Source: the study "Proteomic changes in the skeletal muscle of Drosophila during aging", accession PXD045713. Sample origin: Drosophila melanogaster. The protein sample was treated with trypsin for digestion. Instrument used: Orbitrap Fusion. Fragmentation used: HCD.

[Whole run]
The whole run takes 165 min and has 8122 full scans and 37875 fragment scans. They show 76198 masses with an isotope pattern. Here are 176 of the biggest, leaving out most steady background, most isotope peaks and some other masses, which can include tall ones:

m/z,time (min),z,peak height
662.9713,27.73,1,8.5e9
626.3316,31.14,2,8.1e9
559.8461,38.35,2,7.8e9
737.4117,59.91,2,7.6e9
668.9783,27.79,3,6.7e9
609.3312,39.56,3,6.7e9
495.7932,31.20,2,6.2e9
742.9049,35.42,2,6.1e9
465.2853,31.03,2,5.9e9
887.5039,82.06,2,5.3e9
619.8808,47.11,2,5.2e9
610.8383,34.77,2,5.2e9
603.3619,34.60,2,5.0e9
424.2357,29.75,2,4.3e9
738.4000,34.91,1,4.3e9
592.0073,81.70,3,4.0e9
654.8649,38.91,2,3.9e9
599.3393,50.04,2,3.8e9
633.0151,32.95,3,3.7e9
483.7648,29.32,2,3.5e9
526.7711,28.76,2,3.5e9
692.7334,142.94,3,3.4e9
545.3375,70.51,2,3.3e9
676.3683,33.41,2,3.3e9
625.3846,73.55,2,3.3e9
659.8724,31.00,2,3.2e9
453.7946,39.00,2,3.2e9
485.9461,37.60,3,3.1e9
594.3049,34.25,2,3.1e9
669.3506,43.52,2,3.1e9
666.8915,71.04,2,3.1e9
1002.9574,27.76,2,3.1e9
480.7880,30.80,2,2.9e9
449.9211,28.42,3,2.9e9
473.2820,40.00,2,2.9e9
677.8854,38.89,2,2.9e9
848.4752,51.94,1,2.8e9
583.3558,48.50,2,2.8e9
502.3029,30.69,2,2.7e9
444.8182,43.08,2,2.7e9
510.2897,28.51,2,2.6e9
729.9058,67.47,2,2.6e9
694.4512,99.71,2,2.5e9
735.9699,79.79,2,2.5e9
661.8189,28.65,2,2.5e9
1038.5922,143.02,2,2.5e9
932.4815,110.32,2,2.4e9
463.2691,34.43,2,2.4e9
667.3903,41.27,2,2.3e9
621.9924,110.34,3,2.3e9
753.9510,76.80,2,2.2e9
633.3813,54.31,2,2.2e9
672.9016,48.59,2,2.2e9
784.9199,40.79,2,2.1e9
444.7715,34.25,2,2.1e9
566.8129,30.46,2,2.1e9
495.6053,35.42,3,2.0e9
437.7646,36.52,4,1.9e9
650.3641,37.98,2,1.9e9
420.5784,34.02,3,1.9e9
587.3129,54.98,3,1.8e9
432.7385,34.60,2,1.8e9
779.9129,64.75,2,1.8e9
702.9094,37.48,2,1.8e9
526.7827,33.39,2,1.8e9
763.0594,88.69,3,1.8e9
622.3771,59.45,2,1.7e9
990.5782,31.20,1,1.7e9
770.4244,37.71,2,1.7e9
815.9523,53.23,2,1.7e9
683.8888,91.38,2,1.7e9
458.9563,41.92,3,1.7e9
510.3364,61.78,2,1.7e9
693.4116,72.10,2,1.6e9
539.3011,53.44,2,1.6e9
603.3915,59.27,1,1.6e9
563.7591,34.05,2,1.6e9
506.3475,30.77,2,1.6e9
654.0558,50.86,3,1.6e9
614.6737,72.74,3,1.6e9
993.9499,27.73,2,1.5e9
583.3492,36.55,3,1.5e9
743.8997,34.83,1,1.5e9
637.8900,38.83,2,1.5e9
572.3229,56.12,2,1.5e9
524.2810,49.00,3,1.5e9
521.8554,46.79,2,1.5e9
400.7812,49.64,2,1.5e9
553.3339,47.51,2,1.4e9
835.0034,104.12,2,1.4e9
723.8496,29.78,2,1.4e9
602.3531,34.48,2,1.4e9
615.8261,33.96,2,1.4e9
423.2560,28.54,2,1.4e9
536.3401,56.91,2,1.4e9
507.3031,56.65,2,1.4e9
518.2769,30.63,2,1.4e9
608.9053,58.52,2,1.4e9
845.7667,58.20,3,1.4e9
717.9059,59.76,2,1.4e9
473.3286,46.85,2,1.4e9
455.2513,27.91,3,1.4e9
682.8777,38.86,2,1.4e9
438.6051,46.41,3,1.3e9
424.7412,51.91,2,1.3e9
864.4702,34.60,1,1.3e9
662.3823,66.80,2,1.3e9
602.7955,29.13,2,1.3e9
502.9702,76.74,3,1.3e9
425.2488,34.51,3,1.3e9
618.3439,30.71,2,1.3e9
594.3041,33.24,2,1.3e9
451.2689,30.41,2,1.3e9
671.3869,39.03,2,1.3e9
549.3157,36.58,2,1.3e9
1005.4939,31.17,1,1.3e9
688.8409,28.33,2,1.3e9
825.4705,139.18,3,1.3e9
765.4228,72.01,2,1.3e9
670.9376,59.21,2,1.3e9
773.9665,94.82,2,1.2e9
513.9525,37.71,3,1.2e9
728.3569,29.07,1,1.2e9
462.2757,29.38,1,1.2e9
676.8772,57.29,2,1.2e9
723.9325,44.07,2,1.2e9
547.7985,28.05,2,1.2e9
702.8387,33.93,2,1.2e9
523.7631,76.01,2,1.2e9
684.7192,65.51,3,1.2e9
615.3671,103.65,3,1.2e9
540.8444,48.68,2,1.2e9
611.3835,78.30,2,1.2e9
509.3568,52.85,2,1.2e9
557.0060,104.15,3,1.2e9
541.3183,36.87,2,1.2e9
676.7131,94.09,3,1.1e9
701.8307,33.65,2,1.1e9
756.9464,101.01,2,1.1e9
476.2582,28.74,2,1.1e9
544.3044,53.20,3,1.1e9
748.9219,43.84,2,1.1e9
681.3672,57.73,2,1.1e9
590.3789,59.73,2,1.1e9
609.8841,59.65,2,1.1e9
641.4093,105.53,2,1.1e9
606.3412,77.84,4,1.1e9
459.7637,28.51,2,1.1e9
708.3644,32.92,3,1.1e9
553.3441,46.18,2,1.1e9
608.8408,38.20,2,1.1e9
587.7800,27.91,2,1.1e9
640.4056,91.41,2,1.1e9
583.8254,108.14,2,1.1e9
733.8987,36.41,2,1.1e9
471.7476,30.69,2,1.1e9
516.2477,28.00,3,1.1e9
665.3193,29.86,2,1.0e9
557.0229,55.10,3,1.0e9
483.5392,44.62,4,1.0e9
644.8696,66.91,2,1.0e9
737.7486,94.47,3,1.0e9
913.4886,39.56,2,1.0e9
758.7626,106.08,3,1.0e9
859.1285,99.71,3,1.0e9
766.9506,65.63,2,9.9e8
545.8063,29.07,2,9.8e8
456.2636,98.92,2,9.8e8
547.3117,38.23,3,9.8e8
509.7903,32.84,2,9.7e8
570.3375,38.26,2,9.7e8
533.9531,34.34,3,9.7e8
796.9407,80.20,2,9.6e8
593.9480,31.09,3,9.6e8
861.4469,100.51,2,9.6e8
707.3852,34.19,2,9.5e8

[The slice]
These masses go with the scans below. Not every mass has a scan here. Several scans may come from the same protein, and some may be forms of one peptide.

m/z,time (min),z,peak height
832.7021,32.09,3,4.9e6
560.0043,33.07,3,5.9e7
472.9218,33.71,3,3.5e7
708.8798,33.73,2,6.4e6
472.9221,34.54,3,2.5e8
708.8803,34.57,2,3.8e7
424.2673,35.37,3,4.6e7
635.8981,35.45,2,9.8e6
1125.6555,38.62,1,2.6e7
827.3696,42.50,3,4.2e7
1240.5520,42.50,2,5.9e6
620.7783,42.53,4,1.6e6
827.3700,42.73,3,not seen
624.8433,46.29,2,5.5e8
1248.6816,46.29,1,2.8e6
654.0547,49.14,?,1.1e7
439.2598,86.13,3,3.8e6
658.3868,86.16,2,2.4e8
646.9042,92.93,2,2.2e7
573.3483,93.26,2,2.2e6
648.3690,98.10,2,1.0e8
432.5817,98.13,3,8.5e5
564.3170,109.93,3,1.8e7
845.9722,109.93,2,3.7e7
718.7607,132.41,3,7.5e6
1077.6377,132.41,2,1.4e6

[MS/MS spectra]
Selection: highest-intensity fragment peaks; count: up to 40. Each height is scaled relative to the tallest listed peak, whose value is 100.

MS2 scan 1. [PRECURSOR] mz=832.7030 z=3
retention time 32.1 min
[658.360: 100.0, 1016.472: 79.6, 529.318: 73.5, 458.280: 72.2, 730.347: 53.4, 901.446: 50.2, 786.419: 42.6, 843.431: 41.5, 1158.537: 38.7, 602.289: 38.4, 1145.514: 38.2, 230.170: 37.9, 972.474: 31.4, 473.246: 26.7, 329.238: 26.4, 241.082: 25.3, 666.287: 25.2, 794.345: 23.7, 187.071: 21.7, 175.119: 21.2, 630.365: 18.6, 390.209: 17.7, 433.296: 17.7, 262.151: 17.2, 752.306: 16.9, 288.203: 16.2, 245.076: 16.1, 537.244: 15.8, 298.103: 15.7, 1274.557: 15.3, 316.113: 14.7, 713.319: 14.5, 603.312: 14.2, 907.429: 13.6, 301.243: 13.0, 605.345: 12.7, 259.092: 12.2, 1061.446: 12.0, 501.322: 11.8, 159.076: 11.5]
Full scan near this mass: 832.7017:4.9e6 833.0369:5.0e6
Likeliest peptide: (tmt)-VEAEQDDEEGEELQEM(ox)QSR
Certainty: firm, 99%
Other contenders: nothing close
Explained peaks: 658.360: b4+, 1016.472: b7+, 529.318: b3+, 458.280: b2+, 730.347: y6-CH4SO+, 901.446: b6+, 786.419: b5+, 843.431: y7-CH4SO+, 1158.537: y10-CH4SO+, 602.289: y5-CH4SO+, 1145.514: b8+, 230.170: intact tag, 972.474: y8-CH4SO+, 473.246: y4-CH4SO+, 329.238: b1+, 241.082: internal EE-H2O, 666.287: y5+, 794.345: y6+, 187.071: internal EG, 175.119: y1+, 630.365: a4+, 390.209: y3+, 262.151: y2+, 245.076: internal DE, 537.244: y4+, 298.103: internal EEG-H2O, 1274.557: b9+, 316.113: internal EEG, 907.429: y7+, 301.243: a1+, 259.092: internal EE, 501.322: a3+, 159.076: internal EG-CO

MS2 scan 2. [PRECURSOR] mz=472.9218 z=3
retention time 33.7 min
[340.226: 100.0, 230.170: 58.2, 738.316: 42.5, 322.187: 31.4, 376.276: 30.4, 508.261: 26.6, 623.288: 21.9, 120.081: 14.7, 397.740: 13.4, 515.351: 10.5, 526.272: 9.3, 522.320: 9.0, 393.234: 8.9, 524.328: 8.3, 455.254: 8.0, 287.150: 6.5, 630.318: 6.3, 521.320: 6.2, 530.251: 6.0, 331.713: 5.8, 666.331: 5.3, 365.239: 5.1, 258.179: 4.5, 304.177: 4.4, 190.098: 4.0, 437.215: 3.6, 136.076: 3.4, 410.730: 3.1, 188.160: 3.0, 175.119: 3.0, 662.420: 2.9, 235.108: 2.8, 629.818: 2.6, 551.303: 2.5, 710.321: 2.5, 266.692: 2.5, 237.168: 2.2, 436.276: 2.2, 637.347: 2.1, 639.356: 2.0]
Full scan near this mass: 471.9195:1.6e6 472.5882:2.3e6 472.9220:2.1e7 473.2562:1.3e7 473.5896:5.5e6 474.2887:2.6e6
Likeliest peptide: (tmt)-YDDDFRK(tmt)
Certainty: firm, 99%
Other contenders: nothing close
Explained peaks: 340.226: y3++, 230.170: intact tag, 738.316: b4+, 376.276: y1+, 508.261: b2+, 623.288: b3+, 120.081: imm. F, 397.740: y4++, 515.351: y2-NH3+, 393.234: b1+, 455.254: y5++, 331.713: y3-NH3++, 365.239: a1+, 258.179: y2-NH3++, 304.177: internal FR, 136.076: imm. Y, 662.420: y3-NH3+, 710.321: a4+, 266.692: y2++

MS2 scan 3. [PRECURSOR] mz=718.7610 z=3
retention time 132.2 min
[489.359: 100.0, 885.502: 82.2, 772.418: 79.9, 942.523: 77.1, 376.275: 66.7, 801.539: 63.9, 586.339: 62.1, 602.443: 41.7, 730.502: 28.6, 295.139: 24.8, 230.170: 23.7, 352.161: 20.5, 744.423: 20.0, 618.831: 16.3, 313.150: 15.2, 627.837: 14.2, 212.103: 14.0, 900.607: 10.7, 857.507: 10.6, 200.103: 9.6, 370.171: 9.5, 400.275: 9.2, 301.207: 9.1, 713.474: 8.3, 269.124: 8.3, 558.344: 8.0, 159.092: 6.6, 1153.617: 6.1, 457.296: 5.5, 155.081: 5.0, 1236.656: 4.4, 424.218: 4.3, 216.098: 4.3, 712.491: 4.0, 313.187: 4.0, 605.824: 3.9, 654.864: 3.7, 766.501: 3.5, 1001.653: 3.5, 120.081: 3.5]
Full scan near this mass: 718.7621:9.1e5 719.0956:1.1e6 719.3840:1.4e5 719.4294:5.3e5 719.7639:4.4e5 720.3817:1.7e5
Likeliest peptide: (tmt)-AVGEWLGPNTVAQILK(tmt)
Certainty: firm, 99%
Other contenders: nothing close
Explained peaks: 489.359: y2+, 885.502: b6+, 772.418: b5+, 942.523: b7+, 376.275: y1+, 801.539: y5+, 586.339: b4+, 602.443: y3+, 730.502: y4+, 295.139: internal PNT-H2O, 230.170: intact tag, 744.423: a5+, 313.150: internal PNT, 212.103: internal PN, 900.607: y6+, 857.507: a6+, 200.103: internal AQ, 370.171: internal GPNT, 400.275: b2+, 301.207: b1+, 713.474: y4-NH3+, 269.124: internal GPN, 558.344: a4+, 159.092: imm. W, 1153.617: b9+, 457.296: b3+, 155.081: internal GP, 1236.656: b10-H2O+, 216.098: internal NT, 712.491: y4-H2O+, 313.187: internal AQI, 1001.653: y7+

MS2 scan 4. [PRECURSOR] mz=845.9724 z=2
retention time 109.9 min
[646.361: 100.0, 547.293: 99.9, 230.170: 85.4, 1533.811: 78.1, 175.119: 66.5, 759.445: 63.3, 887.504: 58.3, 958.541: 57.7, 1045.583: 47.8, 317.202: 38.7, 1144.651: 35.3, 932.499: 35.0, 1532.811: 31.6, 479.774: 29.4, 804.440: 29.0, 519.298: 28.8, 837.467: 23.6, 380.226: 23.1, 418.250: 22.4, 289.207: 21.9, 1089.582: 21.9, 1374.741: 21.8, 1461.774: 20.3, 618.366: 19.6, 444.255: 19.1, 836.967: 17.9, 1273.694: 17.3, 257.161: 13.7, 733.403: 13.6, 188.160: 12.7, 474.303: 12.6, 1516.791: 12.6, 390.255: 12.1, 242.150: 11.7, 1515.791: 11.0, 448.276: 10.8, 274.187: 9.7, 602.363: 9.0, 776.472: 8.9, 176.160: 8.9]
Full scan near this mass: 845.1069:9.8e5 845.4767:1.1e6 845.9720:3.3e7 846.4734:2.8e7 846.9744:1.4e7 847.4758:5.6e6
Likeliest peptide: (tmt)-STEVLQAMQSLVR
Certainty: firm, 99%
Other contenders: nothing close
Explained peaks: 646.361: b4+, 547.293: b3+, 230.170: intact tag, 175.119: y1+, 759.445: b5+, 887.504: b6+, 958.541: b7+, 1045.583: y9+, 317.202: b1+, 1144.651: y10+, 932.499: y8+, 804.440: y7+, 519.298: a3+, 837.467: prec-NH3++, 418.250: b2+, 289.207: a1+, 1089.582: b8+, 1374.741: y12+, 618.366: a4+, 836.967: prec-H2O++, 1273.694: y11+, 257.161: y2-NH3+, 733.403: y6+, 474.303: y4+, 390.255: a2+, 242.150: internal LQ, 274.187: y2+, 602.363: y5+

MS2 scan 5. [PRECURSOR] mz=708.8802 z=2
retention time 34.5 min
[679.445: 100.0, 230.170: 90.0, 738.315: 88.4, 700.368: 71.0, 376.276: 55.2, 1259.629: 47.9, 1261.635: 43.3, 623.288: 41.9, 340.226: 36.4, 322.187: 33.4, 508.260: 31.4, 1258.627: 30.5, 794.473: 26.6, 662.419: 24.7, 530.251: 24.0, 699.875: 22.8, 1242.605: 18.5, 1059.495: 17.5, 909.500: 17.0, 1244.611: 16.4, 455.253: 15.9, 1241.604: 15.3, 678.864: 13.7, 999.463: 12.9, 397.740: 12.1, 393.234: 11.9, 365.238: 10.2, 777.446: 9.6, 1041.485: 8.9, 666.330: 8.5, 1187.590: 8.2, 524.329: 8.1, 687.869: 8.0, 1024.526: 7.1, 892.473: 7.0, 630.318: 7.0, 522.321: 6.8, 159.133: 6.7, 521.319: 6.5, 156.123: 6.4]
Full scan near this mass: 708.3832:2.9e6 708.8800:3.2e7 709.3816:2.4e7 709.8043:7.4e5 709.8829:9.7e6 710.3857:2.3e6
The same neutral mass as scan 2, in a different charge state. The peaks in common include scan 2's b1+, b2+, b3+, b4+, y1+, y4++ and y5++.
Likeliest peptide: (tmt)-YDDDFRK(tmt)
Certainty: firm, 99%
Other contenders: nothing close
Explained peaks: 679.445: y3+, 230.170: intact tag, 738.315: b4+, 700.368: prec-NH3++, 376.276: y1+, 623.288: b3+, 508.260: b2+, 794.473: y4+, 662.419: y3-NH3+, 699.875: prec-H2O++, 909.500: y5+, 455.253: y5++, 397.740: y4++, 393.234: b1+, 365.238: a1+, 777.446: y4-NH3+, 1041.485: b6+, 1024.526: y6+, 892.473: y5-NH3+

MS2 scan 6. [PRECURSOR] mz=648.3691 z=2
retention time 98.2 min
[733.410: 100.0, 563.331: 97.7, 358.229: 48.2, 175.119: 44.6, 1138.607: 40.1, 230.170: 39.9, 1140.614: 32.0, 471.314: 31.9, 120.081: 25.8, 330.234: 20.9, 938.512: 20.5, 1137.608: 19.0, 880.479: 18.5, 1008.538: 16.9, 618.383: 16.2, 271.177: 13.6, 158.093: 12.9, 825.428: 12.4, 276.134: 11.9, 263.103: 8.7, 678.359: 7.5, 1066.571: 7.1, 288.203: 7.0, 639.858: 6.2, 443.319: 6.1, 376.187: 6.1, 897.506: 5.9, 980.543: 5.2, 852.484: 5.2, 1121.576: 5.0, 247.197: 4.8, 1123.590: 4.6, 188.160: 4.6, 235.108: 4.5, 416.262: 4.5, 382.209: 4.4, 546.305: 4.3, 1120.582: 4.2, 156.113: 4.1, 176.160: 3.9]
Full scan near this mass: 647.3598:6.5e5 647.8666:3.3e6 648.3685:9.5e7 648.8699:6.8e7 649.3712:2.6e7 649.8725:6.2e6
Likeliest peptide: (tmt)-QLFDFQLR
Certainty: firm, 99%
Other contenders: nothing close
Explained peaks: 733.410: b4+, 563.331: y4+, 358.229: b1+, 175.119: y1+, 230.170: intact tag, 471.314: b2+, 120.081: imm. F, 330.234: a1+, 938.512: y7+, 880.479: b5+, 1008.538: b6+, 618.383: b3+, 271.177: y2-NH3+, 158.093: y1-NH3+, 825.428: y6+, 276.134: internal FQ, 263.103: internal FD, 678.359: y5+, 288.203: y2+, 639.858: prec-NH3++, 443.319: a2+, 376.187: internal LFD, 980.543: a6+, 852.484: a5+, 235.108: internal FD-CO, 416.262: y3+, 546.305: y4-NH3+

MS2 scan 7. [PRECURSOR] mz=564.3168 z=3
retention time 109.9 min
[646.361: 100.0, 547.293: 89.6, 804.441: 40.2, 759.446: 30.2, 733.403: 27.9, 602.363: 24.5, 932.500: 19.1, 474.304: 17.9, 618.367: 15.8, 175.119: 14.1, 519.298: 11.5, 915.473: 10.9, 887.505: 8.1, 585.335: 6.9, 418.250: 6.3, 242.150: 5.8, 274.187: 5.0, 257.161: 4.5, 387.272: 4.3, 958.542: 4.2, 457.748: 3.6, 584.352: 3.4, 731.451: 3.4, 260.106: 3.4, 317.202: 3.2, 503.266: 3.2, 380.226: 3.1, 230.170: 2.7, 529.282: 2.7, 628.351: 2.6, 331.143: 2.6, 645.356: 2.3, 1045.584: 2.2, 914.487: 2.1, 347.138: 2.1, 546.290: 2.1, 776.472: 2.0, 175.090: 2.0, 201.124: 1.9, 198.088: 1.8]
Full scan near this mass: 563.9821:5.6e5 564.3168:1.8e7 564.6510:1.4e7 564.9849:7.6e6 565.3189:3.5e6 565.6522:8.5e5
Same neutral mass as scan 4, in a different charge state and at about the same time. Shared peaks include that scan's y1+, y2+, y4+, y5+, y6+, y7+, y8+ and y9+.
Likeliest peptide: (tmt)-STEVLQAMQSLVR
Certainty: firm, 99%
Other contenders: nothing close
Explained peaks: 646.361: b4+, 547.293: b3+, 804.441: y7+, 759.446: b5+, 733.403: y6+, 602.363: y5+, 932.500: y8+, 474.304: y4+, 618.367: a4+, 175.119: y1+, 519.298: a3+, 915.473: y8-NH3+, 887.505: b6+, 585.335: y5-NH3+, 418.250: b2+, 242.150: internal LQ, 274.187: y2+, 257.161: y2-NH3+, 387.272: y3+, 958.542: b7+, 457.748: y8-H2O++, 584.352: y5-H2O+, 731.451: a5+, 260.106: internal MQ, 317.202: b1+, 230.170: intact tag, 529.282: b3-H2O+, 628.351: b4-H2O+, 331.143: internal QAM, 1045.584: y9+, 914.487: y8-H2O+, 347.138: internal MQS, 201.124: internal SL

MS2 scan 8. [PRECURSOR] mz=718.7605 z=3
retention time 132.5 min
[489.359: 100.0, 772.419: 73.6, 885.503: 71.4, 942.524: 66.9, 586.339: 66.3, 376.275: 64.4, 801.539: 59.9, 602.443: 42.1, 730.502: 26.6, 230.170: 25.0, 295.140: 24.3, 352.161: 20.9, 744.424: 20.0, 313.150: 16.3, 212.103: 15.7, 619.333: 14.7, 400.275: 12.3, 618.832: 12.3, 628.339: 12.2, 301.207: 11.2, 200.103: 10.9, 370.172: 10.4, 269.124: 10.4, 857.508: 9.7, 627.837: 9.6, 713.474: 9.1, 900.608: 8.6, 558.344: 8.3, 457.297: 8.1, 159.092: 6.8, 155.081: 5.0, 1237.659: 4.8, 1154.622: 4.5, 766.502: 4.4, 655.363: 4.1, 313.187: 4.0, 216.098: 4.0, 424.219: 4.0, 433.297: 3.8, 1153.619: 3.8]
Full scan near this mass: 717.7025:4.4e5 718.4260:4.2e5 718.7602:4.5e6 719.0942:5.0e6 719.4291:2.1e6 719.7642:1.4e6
Same precursor as scan 3 and at about the same time. Shared peaks include that scan's b7+, b9+, y1+, y2+, y3+, y4+, y5+ and y6+.
Likeliest peptide: (tmt)-AVGEWLGPNTVAQILK(tmt)
Certainty: firm, 99%
Other contenders: nothing close
Explained peaks: 489.359: y2+, 772.419: b5+, 885.503: b6+, 942.524: b7+, 586.339: b4+, 376.275: y1+, 801.539: y5+, 602.443: y3+, 730.502: y4+, 230.170: intact tag, 295.140: internal PNT-H2O, 744.424: a5+, 313.150: internal PNT, 212.103: internal PN, 400.275: b2+, 301.207: b1+, 200.103: internal AQ, 370.172: internal GPNT, 269.124: internal GPN, 857.508: a6+, 713.474: y4-NH3+, 900.608: y6+, 558.344: a4+, 457.297: b3+, 159.092: imm. W, 155.081: internal GP, 1154.622: b9+ isotope, 313.187: internal AQI, 216.098: internal NT, 1153.619: b9+

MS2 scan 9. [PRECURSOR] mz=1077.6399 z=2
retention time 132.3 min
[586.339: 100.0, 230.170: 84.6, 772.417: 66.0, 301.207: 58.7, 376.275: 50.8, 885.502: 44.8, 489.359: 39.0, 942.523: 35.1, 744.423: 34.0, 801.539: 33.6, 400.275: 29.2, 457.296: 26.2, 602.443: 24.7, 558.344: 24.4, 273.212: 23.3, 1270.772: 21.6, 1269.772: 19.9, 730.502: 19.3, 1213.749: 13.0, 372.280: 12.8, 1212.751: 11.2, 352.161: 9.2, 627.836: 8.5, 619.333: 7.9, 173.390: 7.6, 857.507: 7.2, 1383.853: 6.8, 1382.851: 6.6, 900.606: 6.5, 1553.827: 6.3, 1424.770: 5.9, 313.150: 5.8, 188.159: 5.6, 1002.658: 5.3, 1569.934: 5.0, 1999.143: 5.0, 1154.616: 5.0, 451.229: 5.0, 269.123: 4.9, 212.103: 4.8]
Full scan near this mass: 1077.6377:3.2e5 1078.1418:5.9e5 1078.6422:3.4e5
Same neutral mass as scan 3, in a different charge state and at about the same time. The peaks in common include scan 3's b6+, b7+, y1+, y2+, y3+, y4+, y5+ and y6+.
Likeliest peptide: (tmt)-AVGEWLGPNTVAQILK(tmt)
Certainty: firm, 99%
Other contenders: nothing close
Explained peaks: 586.339: b4+, 230.170: intact tag, 772.417: b5+, 301.207: b1+, 376.275: y1+, 885.502: b6+, 489.359: y2+, 942.523: b7+, 744.423: a5+, 801.539: y5+, 400.275: b2+, 457.296: b3+, 602.443: y3+, 558.344: a4+, 273.212: a1+, 1270.772: y10+ isotope, 1269.772: y10+, 730.502: y4+, 1213.749: y9+ isotope, 372.280: a2+, 1212.751: y9+, 857.507: a6+, 1383.853: y11+ isotope, 1382.851: y11+, 900.606: y6+, 1424.770: b12+, 313.150: internal PNT, 269.123: internal GPN, 212.103: internal PN

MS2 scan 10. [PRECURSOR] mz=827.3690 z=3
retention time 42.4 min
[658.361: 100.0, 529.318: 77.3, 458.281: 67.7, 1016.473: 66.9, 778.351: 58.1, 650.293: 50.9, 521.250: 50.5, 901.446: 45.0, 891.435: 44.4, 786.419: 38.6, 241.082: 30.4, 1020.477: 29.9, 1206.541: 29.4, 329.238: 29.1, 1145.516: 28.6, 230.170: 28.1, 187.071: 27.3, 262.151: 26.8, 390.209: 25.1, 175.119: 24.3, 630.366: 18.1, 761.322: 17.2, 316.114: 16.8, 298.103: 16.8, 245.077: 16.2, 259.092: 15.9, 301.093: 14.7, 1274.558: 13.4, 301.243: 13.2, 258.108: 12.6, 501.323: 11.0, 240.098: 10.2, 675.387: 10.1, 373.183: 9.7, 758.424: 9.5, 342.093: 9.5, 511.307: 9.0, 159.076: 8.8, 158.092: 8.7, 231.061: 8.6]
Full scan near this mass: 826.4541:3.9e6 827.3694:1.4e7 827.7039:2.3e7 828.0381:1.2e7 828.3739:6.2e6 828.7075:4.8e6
Compared with scan 1, this peptide measures about 16.00 Da lighter. The peaks in common include scan 1's b5+, b6+, b7+, b8+, b9+, y1+, y2+ and y3+. Moved by the same mass: that scan's y4+ to 521.250, y5+ to 650.293, y6+ to 778.351, y7+ to 891.435.
Likeliest peptide: (tmt)-VEAEQDDEEGEELQEMQSR
Certainty: firm, 99%
Other contenders: nothing close
Explained peaks: 658.361: b4+, 529.318: b3+, 458.281: b2+, 1016.473: b7+, 778.351: y6+, 650.293: y5+, 521.250: y4+, 901.446: b6+, 891.435: y7+, 786.419: b5+, 241.082: internal EE-H2O, 1020.477: y8+, 1206.541: y10+, 329.238: b1+, 1145.516: b8+, 230.170: intact tag, 187.071: internal EG, 262.151: y2+, 390.209: y3+, 175.119: y1+, 630.366: a4+, 761.322: y6-NH3+, 316.114: internal EEG, 298.103: internal EEG-H2O, 245.077: internal DE, 259.092: internal EE, 1274.558: b9+, 301.243: a1+, 258.108: internal EQ, 501.323: a3+, 240.098: internal EQ-H2O, 373.183: y3-NH3+, 758.424: a5+, 511.307: b3-H2O+, 159.076: internal EG-CO, 158.092: y1-NH3+, 231.061: internal DD

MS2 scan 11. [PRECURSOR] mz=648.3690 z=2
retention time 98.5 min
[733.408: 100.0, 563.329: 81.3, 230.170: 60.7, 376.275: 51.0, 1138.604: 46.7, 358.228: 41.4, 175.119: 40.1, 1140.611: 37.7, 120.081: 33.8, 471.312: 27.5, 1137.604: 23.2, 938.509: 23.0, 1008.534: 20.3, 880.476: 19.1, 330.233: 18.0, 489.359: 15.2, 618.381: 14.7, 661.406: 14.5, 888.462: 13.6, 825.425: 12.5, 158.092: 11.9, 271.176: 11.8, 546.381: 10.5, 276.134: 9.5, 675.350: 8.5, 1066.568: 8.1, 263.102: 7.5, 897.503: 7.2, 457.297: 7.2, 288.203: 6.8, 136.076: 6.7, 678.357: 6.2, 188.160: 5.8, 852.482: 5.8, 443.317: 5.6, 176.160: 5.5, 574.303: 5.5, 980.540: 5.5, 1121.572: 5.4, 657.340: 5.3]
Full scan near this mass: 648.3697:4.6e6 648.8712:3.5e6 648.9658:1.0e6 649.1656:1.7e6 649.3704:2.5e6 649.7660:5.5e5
The same precursor as scan 6 and at about the same time. Shared peaks include that scan's b5+, b6+, y1+, y2+, y4+, y5+, y6+ and y7+.
Likeliest peptide: (tmt)-QLFDFQLR
Certainty: firm, 99%
Other contenders: nothing close
Explained peaks: 733.408: b4+, 563.329: y4+, 230.170: intact tag, 358.228: b1+, 175.119: y1+, 120.081: imm. F, 471.312: b2+, 938.509: y7+, 1008.534: b6+, 880.476: b5+, 330.233: a1+, 618.381: b3+, 825.425: y6+, 158.092: y1-NH3+, 271.176: y2-NH3+, 276.134: internal FQ, 263.102: internal FD, 288.203: y2+, 678.357: y5+, 852.482: a5+, 443.317: a2+, 980.540: a6+

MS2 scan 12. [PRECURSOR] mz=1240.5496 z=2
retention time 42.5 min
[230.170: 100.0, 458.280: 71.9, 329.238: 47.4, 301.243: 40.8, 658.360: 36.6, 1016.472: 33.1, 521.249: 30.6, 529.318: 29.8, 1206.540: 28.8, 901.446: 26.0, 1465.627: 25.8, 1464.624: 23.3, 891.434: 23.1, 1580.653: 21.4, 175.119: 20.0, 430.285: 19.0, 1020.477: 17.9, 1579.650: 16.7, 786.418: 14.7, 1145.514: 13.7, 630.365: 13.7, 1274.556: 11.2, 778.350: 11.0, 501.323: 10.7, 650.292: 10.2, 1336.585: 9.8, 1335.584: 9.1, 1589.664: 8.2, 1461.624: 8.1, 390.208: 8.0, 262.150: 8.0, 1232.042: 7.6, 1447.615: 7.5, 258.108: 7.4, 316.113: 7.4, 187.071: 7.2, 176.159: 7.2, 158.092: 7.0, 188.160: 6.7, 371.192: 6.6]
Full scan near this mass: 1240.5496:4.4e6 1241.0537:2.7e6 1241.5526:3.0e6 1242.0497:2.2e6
Same neutral mass as scan 10, in a different charge state and at about the same time. The peaks in common include scan 10's y2+, y3+, y4+, y5+, y6+, y7+, y8+ and y10+.
Likeliest peptide: (tmt)-VEAEQDDEEGEELQEMQSR
Certainty: firm, 99%
Other contenders: nothing close
Explained peaks: 230.170: intact tag, 458.280: b2+, 329.238: b1+, 301.243: a1+, 658.360: b4+, 1016.472: b7+, 521.249: y4+, 529.318: b3+, 1206.540: y10+, 901.446: b6+, 1465.627: y12+ isotope, 1464.624: y12+, 891.434: y7+, 1580.653: y13+ isotope, 175.119: y1+, 430.285: a2+, 1020.477: y8+, 1579.650: y13+, 786.418: b5+, 1145.514: b8+, 630.365: a4+, 1274.556: b9+, 778.350: y6+, 501.323: a3+, 650.292: y5+, 1336.585: y11+ isotope, 1335.584: y11+, 1589.664: b12+, 390.208: y3+, 262.150: y2+, 1232.042: prec-NH3++, 258.108: internal EQ, 316.113: internal EEG, 187.071: internal EG, 158.092: y1-NH3+, 371.192: internal ELQ

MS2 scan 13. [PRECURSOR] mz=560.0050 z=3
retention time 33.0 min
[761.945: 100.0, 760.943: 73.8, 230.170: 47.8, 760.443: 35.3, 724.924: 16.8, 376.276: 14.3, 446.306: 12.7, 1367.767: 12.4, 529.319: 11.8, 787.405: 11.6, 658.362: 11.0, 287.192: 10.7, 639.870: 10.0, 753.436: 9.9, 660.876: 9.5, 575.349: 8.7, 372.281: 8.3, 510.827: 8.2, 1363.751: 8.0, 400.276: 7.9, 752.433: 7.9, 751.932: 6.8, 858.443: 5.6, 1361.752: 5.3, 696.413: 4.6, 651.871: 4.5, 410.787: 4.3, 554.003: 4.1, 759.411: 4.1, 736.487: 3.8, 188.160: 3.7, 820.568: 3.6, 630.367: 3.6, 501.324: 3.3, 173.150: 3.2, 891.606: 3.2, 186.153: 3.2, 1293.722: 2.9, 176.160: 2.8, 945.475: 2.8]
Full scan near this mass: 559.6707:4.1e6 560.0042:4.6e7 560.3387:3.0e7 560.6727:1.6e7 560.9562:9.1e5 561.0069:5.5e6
Likeliest peptide: (tmt)-GIEEEASK(tmt)K(tmt)
Certainty: firm, 99%
Other contenders: nothing close
Explained peaks: 230.170: intact tag, 376.276: y1+, 446.306: y4++, 529.319: b3+, 787.405: b5+, 658.362: b4+, 287.192: b1+, 639.870: y7++, 575.349: y6++, 372.281: a2+, 510.827: y5++, 400.276: b2+, 858.443: b6+, 696.413: y8++, 651.871: b8++, 410.787: y3++, 554.003: prec-H2O+++, 759.411: a5+, 820.568: y3+, 630.367: a4+, 501.324: a3+, 891.606: y4+, 945.475: b7+

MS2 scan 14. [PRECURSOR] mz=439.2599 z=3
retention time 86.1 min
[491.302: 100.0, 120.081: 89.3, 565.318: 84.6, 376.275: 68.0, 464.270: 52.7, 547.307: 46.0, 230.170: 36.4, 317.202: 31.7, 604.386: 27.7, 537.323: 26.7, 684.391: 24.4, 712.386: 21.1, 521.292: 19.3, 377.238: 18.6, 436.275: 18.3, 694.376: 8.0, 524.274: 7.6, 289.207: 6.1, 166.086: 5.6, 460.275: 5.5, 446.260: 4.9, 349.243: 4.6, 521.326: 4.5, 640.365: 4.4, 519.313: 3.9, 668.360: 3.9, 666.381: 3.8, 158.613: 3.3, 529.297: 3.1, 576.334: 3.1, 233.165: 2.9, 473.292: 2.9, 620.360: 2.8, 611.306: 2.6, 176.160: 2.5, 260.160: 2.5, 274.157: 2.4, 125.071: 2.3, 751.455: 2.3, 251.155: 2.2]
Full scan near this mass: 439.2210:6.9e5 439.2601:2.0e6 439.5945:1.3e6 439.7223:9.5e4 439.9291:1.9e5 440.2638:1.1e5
Likeliest peptide: (tmt)-SFTFLDK(tmt)
Certainty: firm, 99%
Other contenders: nothing close
Explained peaks: 491.302: y2+, 120.081: imm. F, 565.318: b3+, 376.275: y1+, 464.270: b2+, 547.307: b3-H2O+, 230.170: intact tag, 317.202: b1+, 604.386: y3+, 537.323: a3+, 684.391: a4+, 712.386: b4+, 436.275: a2+, 694.376: b4-H2O+, 289.207: a1+, 446.260: b2-H2O+, 473.292: y2-H2O+, 751.455: y4+, 251.155: y4+++

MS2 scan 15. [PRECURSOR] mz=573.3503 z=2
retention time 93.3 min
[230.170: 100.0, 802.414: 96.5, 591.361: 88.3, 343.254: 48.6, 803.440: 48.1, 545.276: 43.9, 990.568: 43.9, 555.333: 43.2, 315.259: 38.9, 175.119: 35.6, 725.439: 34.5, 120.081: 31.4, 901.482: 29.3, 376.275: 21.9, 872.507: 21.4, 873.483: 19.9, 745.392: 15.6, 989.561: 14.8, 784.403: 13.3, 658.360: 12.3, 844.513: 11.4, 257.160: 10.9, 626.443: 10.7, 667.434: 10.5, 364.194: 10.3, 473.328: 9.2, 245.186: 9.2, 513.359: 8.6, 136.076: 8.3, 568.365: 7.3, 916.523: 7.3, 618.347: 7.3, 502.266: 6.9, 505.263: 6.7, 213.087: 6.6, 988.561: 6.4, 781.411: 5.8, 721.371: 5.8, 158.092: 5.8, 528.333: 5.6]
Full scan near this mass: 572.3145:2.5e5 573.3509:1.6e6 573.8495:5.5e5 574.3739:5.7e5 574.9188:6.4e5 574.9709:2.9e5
Likeliest peptide: (tmt)-LPDLGFVR
Certainty: firm, 98%
Other contenders: nothing close
Explained peaks: 230.170: intact tag, 591.361: y5+, 343.254: b1+, 803.440: y7+, 555.333: b3+, 315.259: a1+, 175.119: y1+, 725.439: b5+, 120.081: imm. F, 872.507: b6+, 844.513: a6+, 257.160: y2-NH3+, 213.087: internal PD, 158.092: y1-NH3+

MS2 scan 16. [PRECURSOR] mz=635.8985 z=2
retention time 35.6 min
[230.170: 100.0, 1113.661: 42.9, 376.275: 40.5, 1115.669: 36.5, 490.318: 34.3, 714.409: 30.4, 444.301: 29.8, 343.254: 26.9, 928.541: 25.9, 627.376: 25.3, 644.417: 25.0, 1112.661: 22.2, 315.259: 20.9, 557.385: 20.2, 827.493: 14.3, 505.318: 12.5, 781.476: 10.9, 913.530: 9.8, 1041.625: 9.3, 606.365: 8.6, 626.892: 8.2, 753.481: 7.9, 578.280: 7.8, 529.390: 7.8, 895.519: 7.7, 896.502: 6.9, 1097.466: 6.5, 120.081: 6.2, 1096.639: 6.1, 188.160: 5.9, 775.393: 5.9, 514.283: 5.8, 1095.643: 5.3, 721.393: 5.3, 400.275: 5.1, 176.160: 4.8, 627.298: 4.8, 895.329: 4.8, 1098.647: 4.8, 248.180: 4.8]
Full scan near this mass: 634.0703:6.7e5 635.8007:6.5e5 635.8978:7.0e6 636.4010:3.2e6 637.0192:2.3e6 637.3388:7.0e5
Likeliest peptide: (tmt)-LTLSHNK(tmt)
Certainty: firm, 99%
Other contenders: nothing close
Explained peaks: 230.170: intact tag, 376.275: y1+, 490.318: y2+, 714.409: y4+, 444.301: b2+, 343.254: b1+, 928.541: y6+, 627.376: y3+, 644.417: b4+, 315.259: a1+, 557.385: b3+, 827.493: y5+, 781.476: b5+, 626.892: prec-H2O++, 753.481: a5+, 529.390: a3+, 895.519: b6+

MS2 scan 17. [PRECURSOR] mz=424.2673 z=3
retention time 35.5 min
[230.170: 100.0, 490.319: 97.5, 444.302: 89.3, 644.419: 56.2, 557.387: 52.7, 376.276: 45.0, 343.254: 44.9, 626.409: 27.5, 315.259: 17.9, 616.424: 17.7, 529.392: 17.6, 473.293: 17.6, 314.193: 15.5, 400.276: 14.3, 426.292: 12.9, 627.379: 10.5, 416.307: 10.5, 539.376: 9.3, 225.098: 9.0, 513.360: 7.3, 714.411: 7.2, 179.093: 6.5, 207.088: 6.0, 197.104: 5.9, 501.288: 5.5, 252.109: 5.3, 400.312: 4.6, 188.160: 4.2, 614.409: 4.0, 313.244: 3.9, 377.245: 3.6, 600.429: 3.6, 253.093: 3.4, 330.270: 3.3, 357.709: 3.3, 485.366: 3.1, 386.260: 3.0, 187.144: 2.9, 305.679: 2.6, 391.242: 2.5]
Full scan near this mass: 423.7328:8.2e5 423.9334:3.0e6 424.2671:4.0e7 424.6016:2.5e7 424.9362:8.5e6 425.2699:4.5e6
Same neutral mass as scan 16, at another charge and at about the same time. The peaks in common include scan 16's b1+, b2+, b3+, b4+, y1+, y2+, y3+ and y4+.
Likeliest peptide: (tmt)-LTLSHNK(tmt)
Certainty: firm, 99%
Other contenders: nothing close
Explained peaks: 230.170: intact tag, 490.319: y2+, 444.302: b2+, 644.419: b4+, 557.387: b3+, 376.276: y1+, 343.254: b1+, 626.409: b4-H2O+, 315.259: a1+, 616.424: a4+, 529.392: a3+, 473.293: y2-NH3+, 314.193: y3++, 426.292: b2-H2O+, 627.379: y3+, 416.307: a2+, 539.376: b3-H2O+, 225.098: internal SH, 714.411: y4+, 207.088: internal SH-H2O, 197.104: internal SH-CO, 252.109: internal HN, 357.709: y4++, 305.679: y3-NH3++, 391.242: b5++

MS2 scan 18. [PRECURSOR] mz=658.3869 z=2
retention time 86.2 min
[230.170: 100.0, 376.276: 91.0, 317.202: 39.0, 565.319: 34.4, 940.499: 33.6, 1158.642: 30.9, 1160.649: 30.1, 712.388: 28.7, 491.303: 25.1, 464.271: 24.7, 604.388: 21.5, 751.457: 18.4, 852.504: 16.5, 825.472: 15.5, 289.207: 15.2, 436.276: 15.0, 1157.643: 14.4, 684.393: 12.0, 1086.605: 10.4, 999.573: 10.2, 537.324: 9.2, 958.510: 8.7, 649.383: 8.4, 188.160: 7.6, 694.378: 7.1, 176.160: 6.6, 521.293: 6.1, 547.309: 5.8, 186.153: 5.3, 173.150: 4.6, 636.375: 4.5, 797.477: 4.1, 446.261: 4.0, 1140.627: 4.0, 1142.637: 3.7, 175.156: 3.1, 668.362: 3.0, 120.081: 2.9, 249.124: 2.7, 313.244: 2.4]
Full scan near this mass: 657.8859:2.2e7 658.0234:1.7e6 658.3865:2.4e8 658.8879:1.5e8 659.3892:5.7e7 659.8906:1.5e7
The same neutral mass as scan 14, at another charge and at about the same time. Recurring here: scan 14's b1+, b2+, b3+, b4+, y1+, y2+, y3+ and y4+.
Likeliest peptide: (tmt)-SFTFLDK(tmt)
Certainty: firm, 99%
Other contenders: nothing close
Explained peaks: 230.170: intact tag, 376.276: y1+, 317.202: b1+, 565.319: b3+, 940.499: b6+, 712.388: b4+, 491.303: y2+, 464.271: b2+, 604.388: y3+, 751.457: y4+, 852.504: y5+, 825.472: b5+, 289.207: a1+, 436.276: a2+, 684.393: a4+, 999.573: y6+, 537.324: a3+, 649.383: prec-H2O++, 694.378: b4-H2O+, 547.309: b3-H2O+, 797.477: a5+, 446.261: b2-H2O+, 120.081: imm. F, 249.124: internal FT

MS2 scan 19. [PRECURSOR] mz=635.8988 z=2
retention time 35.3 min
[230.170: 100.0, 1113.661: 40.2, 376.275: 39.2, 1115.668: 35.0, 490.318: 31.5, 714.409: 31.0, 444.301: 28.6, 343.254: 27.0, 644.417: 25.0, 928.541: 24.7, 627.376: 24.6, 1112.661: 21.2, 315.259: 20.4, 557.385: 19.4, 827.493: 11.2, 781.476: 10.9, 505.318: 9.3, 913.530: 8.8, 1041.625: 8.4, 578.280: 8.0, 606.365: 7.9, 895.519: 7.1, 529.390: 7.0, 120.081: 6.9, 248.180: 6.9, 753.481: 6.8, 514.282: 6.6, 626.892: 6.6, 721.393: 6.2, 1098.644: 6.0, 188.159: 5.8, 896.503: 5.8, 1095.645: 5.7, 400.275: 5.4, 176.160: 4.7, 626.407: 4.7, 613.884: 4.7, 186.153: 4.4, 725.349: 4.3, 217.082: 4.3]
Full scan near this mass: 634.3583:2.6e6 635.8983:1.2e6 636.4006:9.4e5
The same precursor as scan 16 and at about the same time. Shared peaks include scan 16's b5+, b6+, y1+, y2+, y3+, y4+, y5+ and y6+.
Likeliest peptide: (tmt)-LTLSHNK(tmt)
Certainty: firm, 99%
Other contenders: nothing close
Explained peaks: 230.170: intact tag, 376.275: y1+, 490.318: y2+, 714.409: y4+, 444.301: b2+, 343.254: b1+, 644.417: b4+, 928.541: y6+, 627.376: y3+, 315.259: a1+, 557.385: b3+, 827.493: y5+, 781.476: b5+, 895.519: b6+, 529.390: a3+, 753.481: a5+, 626.892: prec-H2O++, 626.407: b4-H2O+

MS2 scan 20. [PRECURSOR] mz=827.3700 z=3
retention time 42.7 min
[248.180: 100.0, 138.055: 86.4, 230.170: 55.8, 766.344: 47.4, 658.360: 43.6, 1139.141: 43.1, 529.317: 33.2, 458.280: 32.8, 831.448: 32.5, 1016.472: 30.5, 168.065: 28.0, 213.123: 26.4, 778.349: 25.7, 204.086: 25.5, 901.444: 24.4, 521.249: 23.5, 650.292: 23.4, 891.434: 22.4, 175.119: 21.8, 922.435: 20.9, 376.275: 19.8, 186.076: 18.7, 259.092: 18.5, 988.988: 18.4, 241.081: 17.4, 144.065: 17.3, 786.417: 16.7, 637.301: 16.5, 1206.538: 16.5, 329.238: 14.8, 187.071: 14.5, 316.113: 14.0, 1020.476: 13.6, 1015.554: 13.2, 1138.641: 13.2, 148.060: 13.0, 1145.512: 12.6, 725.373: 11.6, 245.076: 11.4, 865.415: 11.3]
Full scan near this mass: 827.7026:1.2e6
The same precursor as scan 10 and at about the same time. Recurring here: scan 10's b8+, y1+, y4+, y5+, y6+, y7+, y8+ and y10+.
Likeliest peptide: (tmt)-VEAEQDDEEGEELQEMQSR
Certainty: firm, 99%
Other contenders: nothing close
Explained peaks: 230.170: intact tag, 658.360: b4+, 529.317: b3+, 458.280: b2+, 1016.472: b7+, 778.349: y6+, 901.444: b6+, 521.249: y4+, 650.292: y5+, 891.434: y7+, 175.119: y1+, 786.417: b5+, 1206.538: y10+, 329.238: b1+, 316.113: internal EEG, 1020.476: y8+, 1145.512: b8+

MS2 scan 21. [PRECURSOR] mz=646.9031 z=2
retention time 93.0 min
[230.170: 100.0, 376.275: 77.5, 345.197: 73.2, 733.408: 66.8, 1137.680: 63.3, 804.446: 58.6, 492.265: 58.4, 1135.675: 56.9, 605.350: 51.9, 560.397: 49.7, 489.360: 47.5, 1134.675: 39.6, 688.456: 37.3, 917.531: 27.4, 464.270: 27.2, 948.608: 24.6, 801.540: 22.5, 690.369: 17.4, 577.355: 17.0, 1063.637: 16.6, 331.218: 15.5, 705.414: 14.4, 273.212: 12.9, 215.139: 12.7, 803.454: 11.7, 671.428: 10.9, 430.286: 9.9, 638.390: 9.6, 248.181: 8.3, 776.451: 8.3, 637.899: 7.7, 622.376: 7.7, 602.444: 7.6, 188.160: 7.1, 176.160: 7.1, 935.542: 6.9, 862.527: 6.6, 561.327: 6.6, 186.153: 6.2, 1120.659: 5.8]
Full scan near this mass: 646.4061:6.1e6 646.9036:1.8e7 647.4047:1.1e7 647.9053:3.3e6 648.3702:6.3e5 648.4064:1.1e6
Likeliest peptide: (tmt)-DFLQALK(tmt)
Certainty: good, 90%
Other contenders: (tmt)-DFLQAIK(tmt) (speculative, 10%)
I/L variants: identical fragment masses.
Explained peaks (best match): 230.170: intact tag, 376.275: y1+, 345.197: b1+, 733.408: b4+, 804.446: b5+, 492.265: b2+, 605.350: b3+, 560.397: y3+, 489.360: y2+, 688.456: y4+, 917.531: b6+, 464.270: a2+, 948.608: y6+, 801.540: y5+, 577.355: a3+, 705.414: a4+, 671.428: y4-NH3+, 638.390: prec-NH3++, 776.451: a5+, 637.899: prec-H2O++

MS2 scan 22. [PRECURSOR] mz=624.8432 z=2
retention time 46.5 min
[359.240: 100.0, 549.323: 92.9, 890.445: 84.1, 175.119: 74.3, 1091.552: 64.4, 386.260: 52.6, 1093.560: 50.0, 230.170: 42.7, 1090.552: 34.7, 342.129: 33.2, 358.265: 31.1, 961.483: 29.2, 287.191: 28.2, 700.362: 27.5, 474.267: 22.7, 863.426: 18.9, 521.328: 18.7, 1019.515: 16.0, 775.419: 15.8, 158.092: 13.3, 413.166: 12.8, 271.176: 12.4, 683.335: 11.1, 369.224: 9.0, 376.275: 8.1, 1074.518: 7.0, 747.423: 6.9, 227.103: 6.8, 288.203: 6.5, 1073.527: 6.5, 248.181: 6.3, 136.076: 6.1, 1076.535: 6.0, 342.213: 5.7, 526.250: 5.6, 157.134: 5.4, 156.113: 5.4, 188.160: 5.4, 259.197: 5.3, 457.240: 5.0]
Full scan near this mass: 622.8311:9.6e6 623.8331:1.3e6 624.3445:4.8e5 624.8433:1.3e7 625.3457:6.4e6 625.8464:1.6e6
Likeliest peptide: (tmt)-GVYPEDALR
Certainty: firm, 99%
Other contenders: nothing close
Explained peaks: 359.240: y3+, 549.323: b3+, 890.445: b6+, 175.119: y1+, 386.260: b2+, 230.170: intact tag, 342.129: internal PED, 358.265: a2+, 961.483: b7+, 287.191: b1+, 700.362: y6+, 474.267: y4+, 863.426: y7+, 521.328: a3+, 775.419: b5+, 158.092: y1-NH3+, 413.166: internal PEDA, 271.176: y2-NH3+, 683.335: y6-NH3+, 747.423: a5+, 227.103: internal PE, 288.203: y2+, 136.076: imm. Y, 342.213: y3-NH3+, 526.250: internal PEDAL, 259.197: a1+, 457.240: y4-NH3+

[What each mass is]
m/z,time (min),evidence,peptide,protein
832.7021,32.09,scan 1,(tmt)-VEAEQDDEEGEELQEM(ox)QSR,Vps24
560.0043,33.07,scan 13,(tmt)-GIEEEASK(tmt)K(tmt),RpL24
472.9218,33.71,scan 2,(tmt)-YDDDFRK(tmt),Mitofilin
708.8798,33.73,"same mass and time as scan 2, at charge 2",(tmt)-YDDDFRK(tmt),Mitofilin
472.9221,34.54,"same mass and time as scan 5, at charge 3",(tmt)-YDDDFRK(tmt),Mitofilin
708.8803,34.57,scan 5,(tmt)-YDDDFRK(tmt),Mitofilin
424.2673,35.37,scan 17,(tmt)-LTLSHNK(tmt),ics
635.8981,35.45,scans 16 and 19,(tmt)-LTLSHNK(tmt),ics
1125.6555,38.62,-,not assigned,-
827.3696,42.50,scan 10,(tmt)-VEAEQDDEEGEELQEMQSR,Vps24
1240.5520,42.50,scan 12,(tmt)-VEAEQDDEEGEELQEMQSR,Vps24
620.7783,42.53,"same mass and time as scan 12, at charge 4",(tmt)-VEAEQDDEEGEELQEMQSR,Vps24
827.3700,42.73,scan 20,(tmt)-VEAEQDDEEGEELQEMQSR,Vps24
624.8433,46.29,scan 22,(tmt)-GVYPEDALR,Mitofilin
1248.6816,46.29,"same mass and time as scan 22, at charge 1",(tmt)-GVYPEDALR,Mitofilin
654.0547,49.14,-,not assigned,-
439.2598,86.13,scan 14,(tmt)-SFTFLDK(tmt),RpL24
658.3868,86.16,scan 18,(tmt)-SFTFLDK(tmt),RpL24
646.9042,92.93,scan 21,(tmt)-DFLQALK(tmt),Mitofilin
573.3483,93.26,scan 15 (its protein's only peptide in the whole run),(tmt)-LPDLGFVR,ACAT (rests on one peptide)
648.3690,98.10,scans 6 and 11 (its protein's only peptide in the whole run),(tmt)-QLFDFQLR,Adc (rests on one peptide)
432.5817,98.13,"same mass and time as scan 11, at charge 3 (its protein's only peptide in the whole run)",(tmt)-QLFDFQLR,Adc (rests on one peptide)
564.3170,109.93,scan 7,(tmt)-STEVLQAMQSLVR,Vps24
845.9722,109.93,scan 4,(tmt)-STEVLQAMQSLVR,Vps24
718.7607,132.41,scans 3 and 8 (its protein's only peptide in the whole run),(tmt)-AVGEWLGPNTVAQILK(tmt),Atg4a (rests on one peptide)
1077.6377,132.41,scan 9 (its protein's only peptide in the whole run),(tmt)-AVGEWLGPNTVAQILK(tmt),Atg4a (rests on one peptide)

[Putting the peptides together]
- Scans 1, 4, 7, 10, 12 and 20: 2 peptides of GH14561p (Vps24, Q9VN02). These scans cover residues 107-119 and 199-217 of its 223 residues.
- Scans 2, 5, 21 and 22: 3 peptides of MICOS complex subunit Mic60 (Mitofilin, P91928). These scans cover residues 93-99, 605-613 and 688-694 of its 739 residues.
- Scans 13, 14 and 18: 2 peptides of Large ribosomal subunit protein eL24 (RpL24, Q9VJY6). These scans cover residues 28-34 and 62-70 of its 155 residues.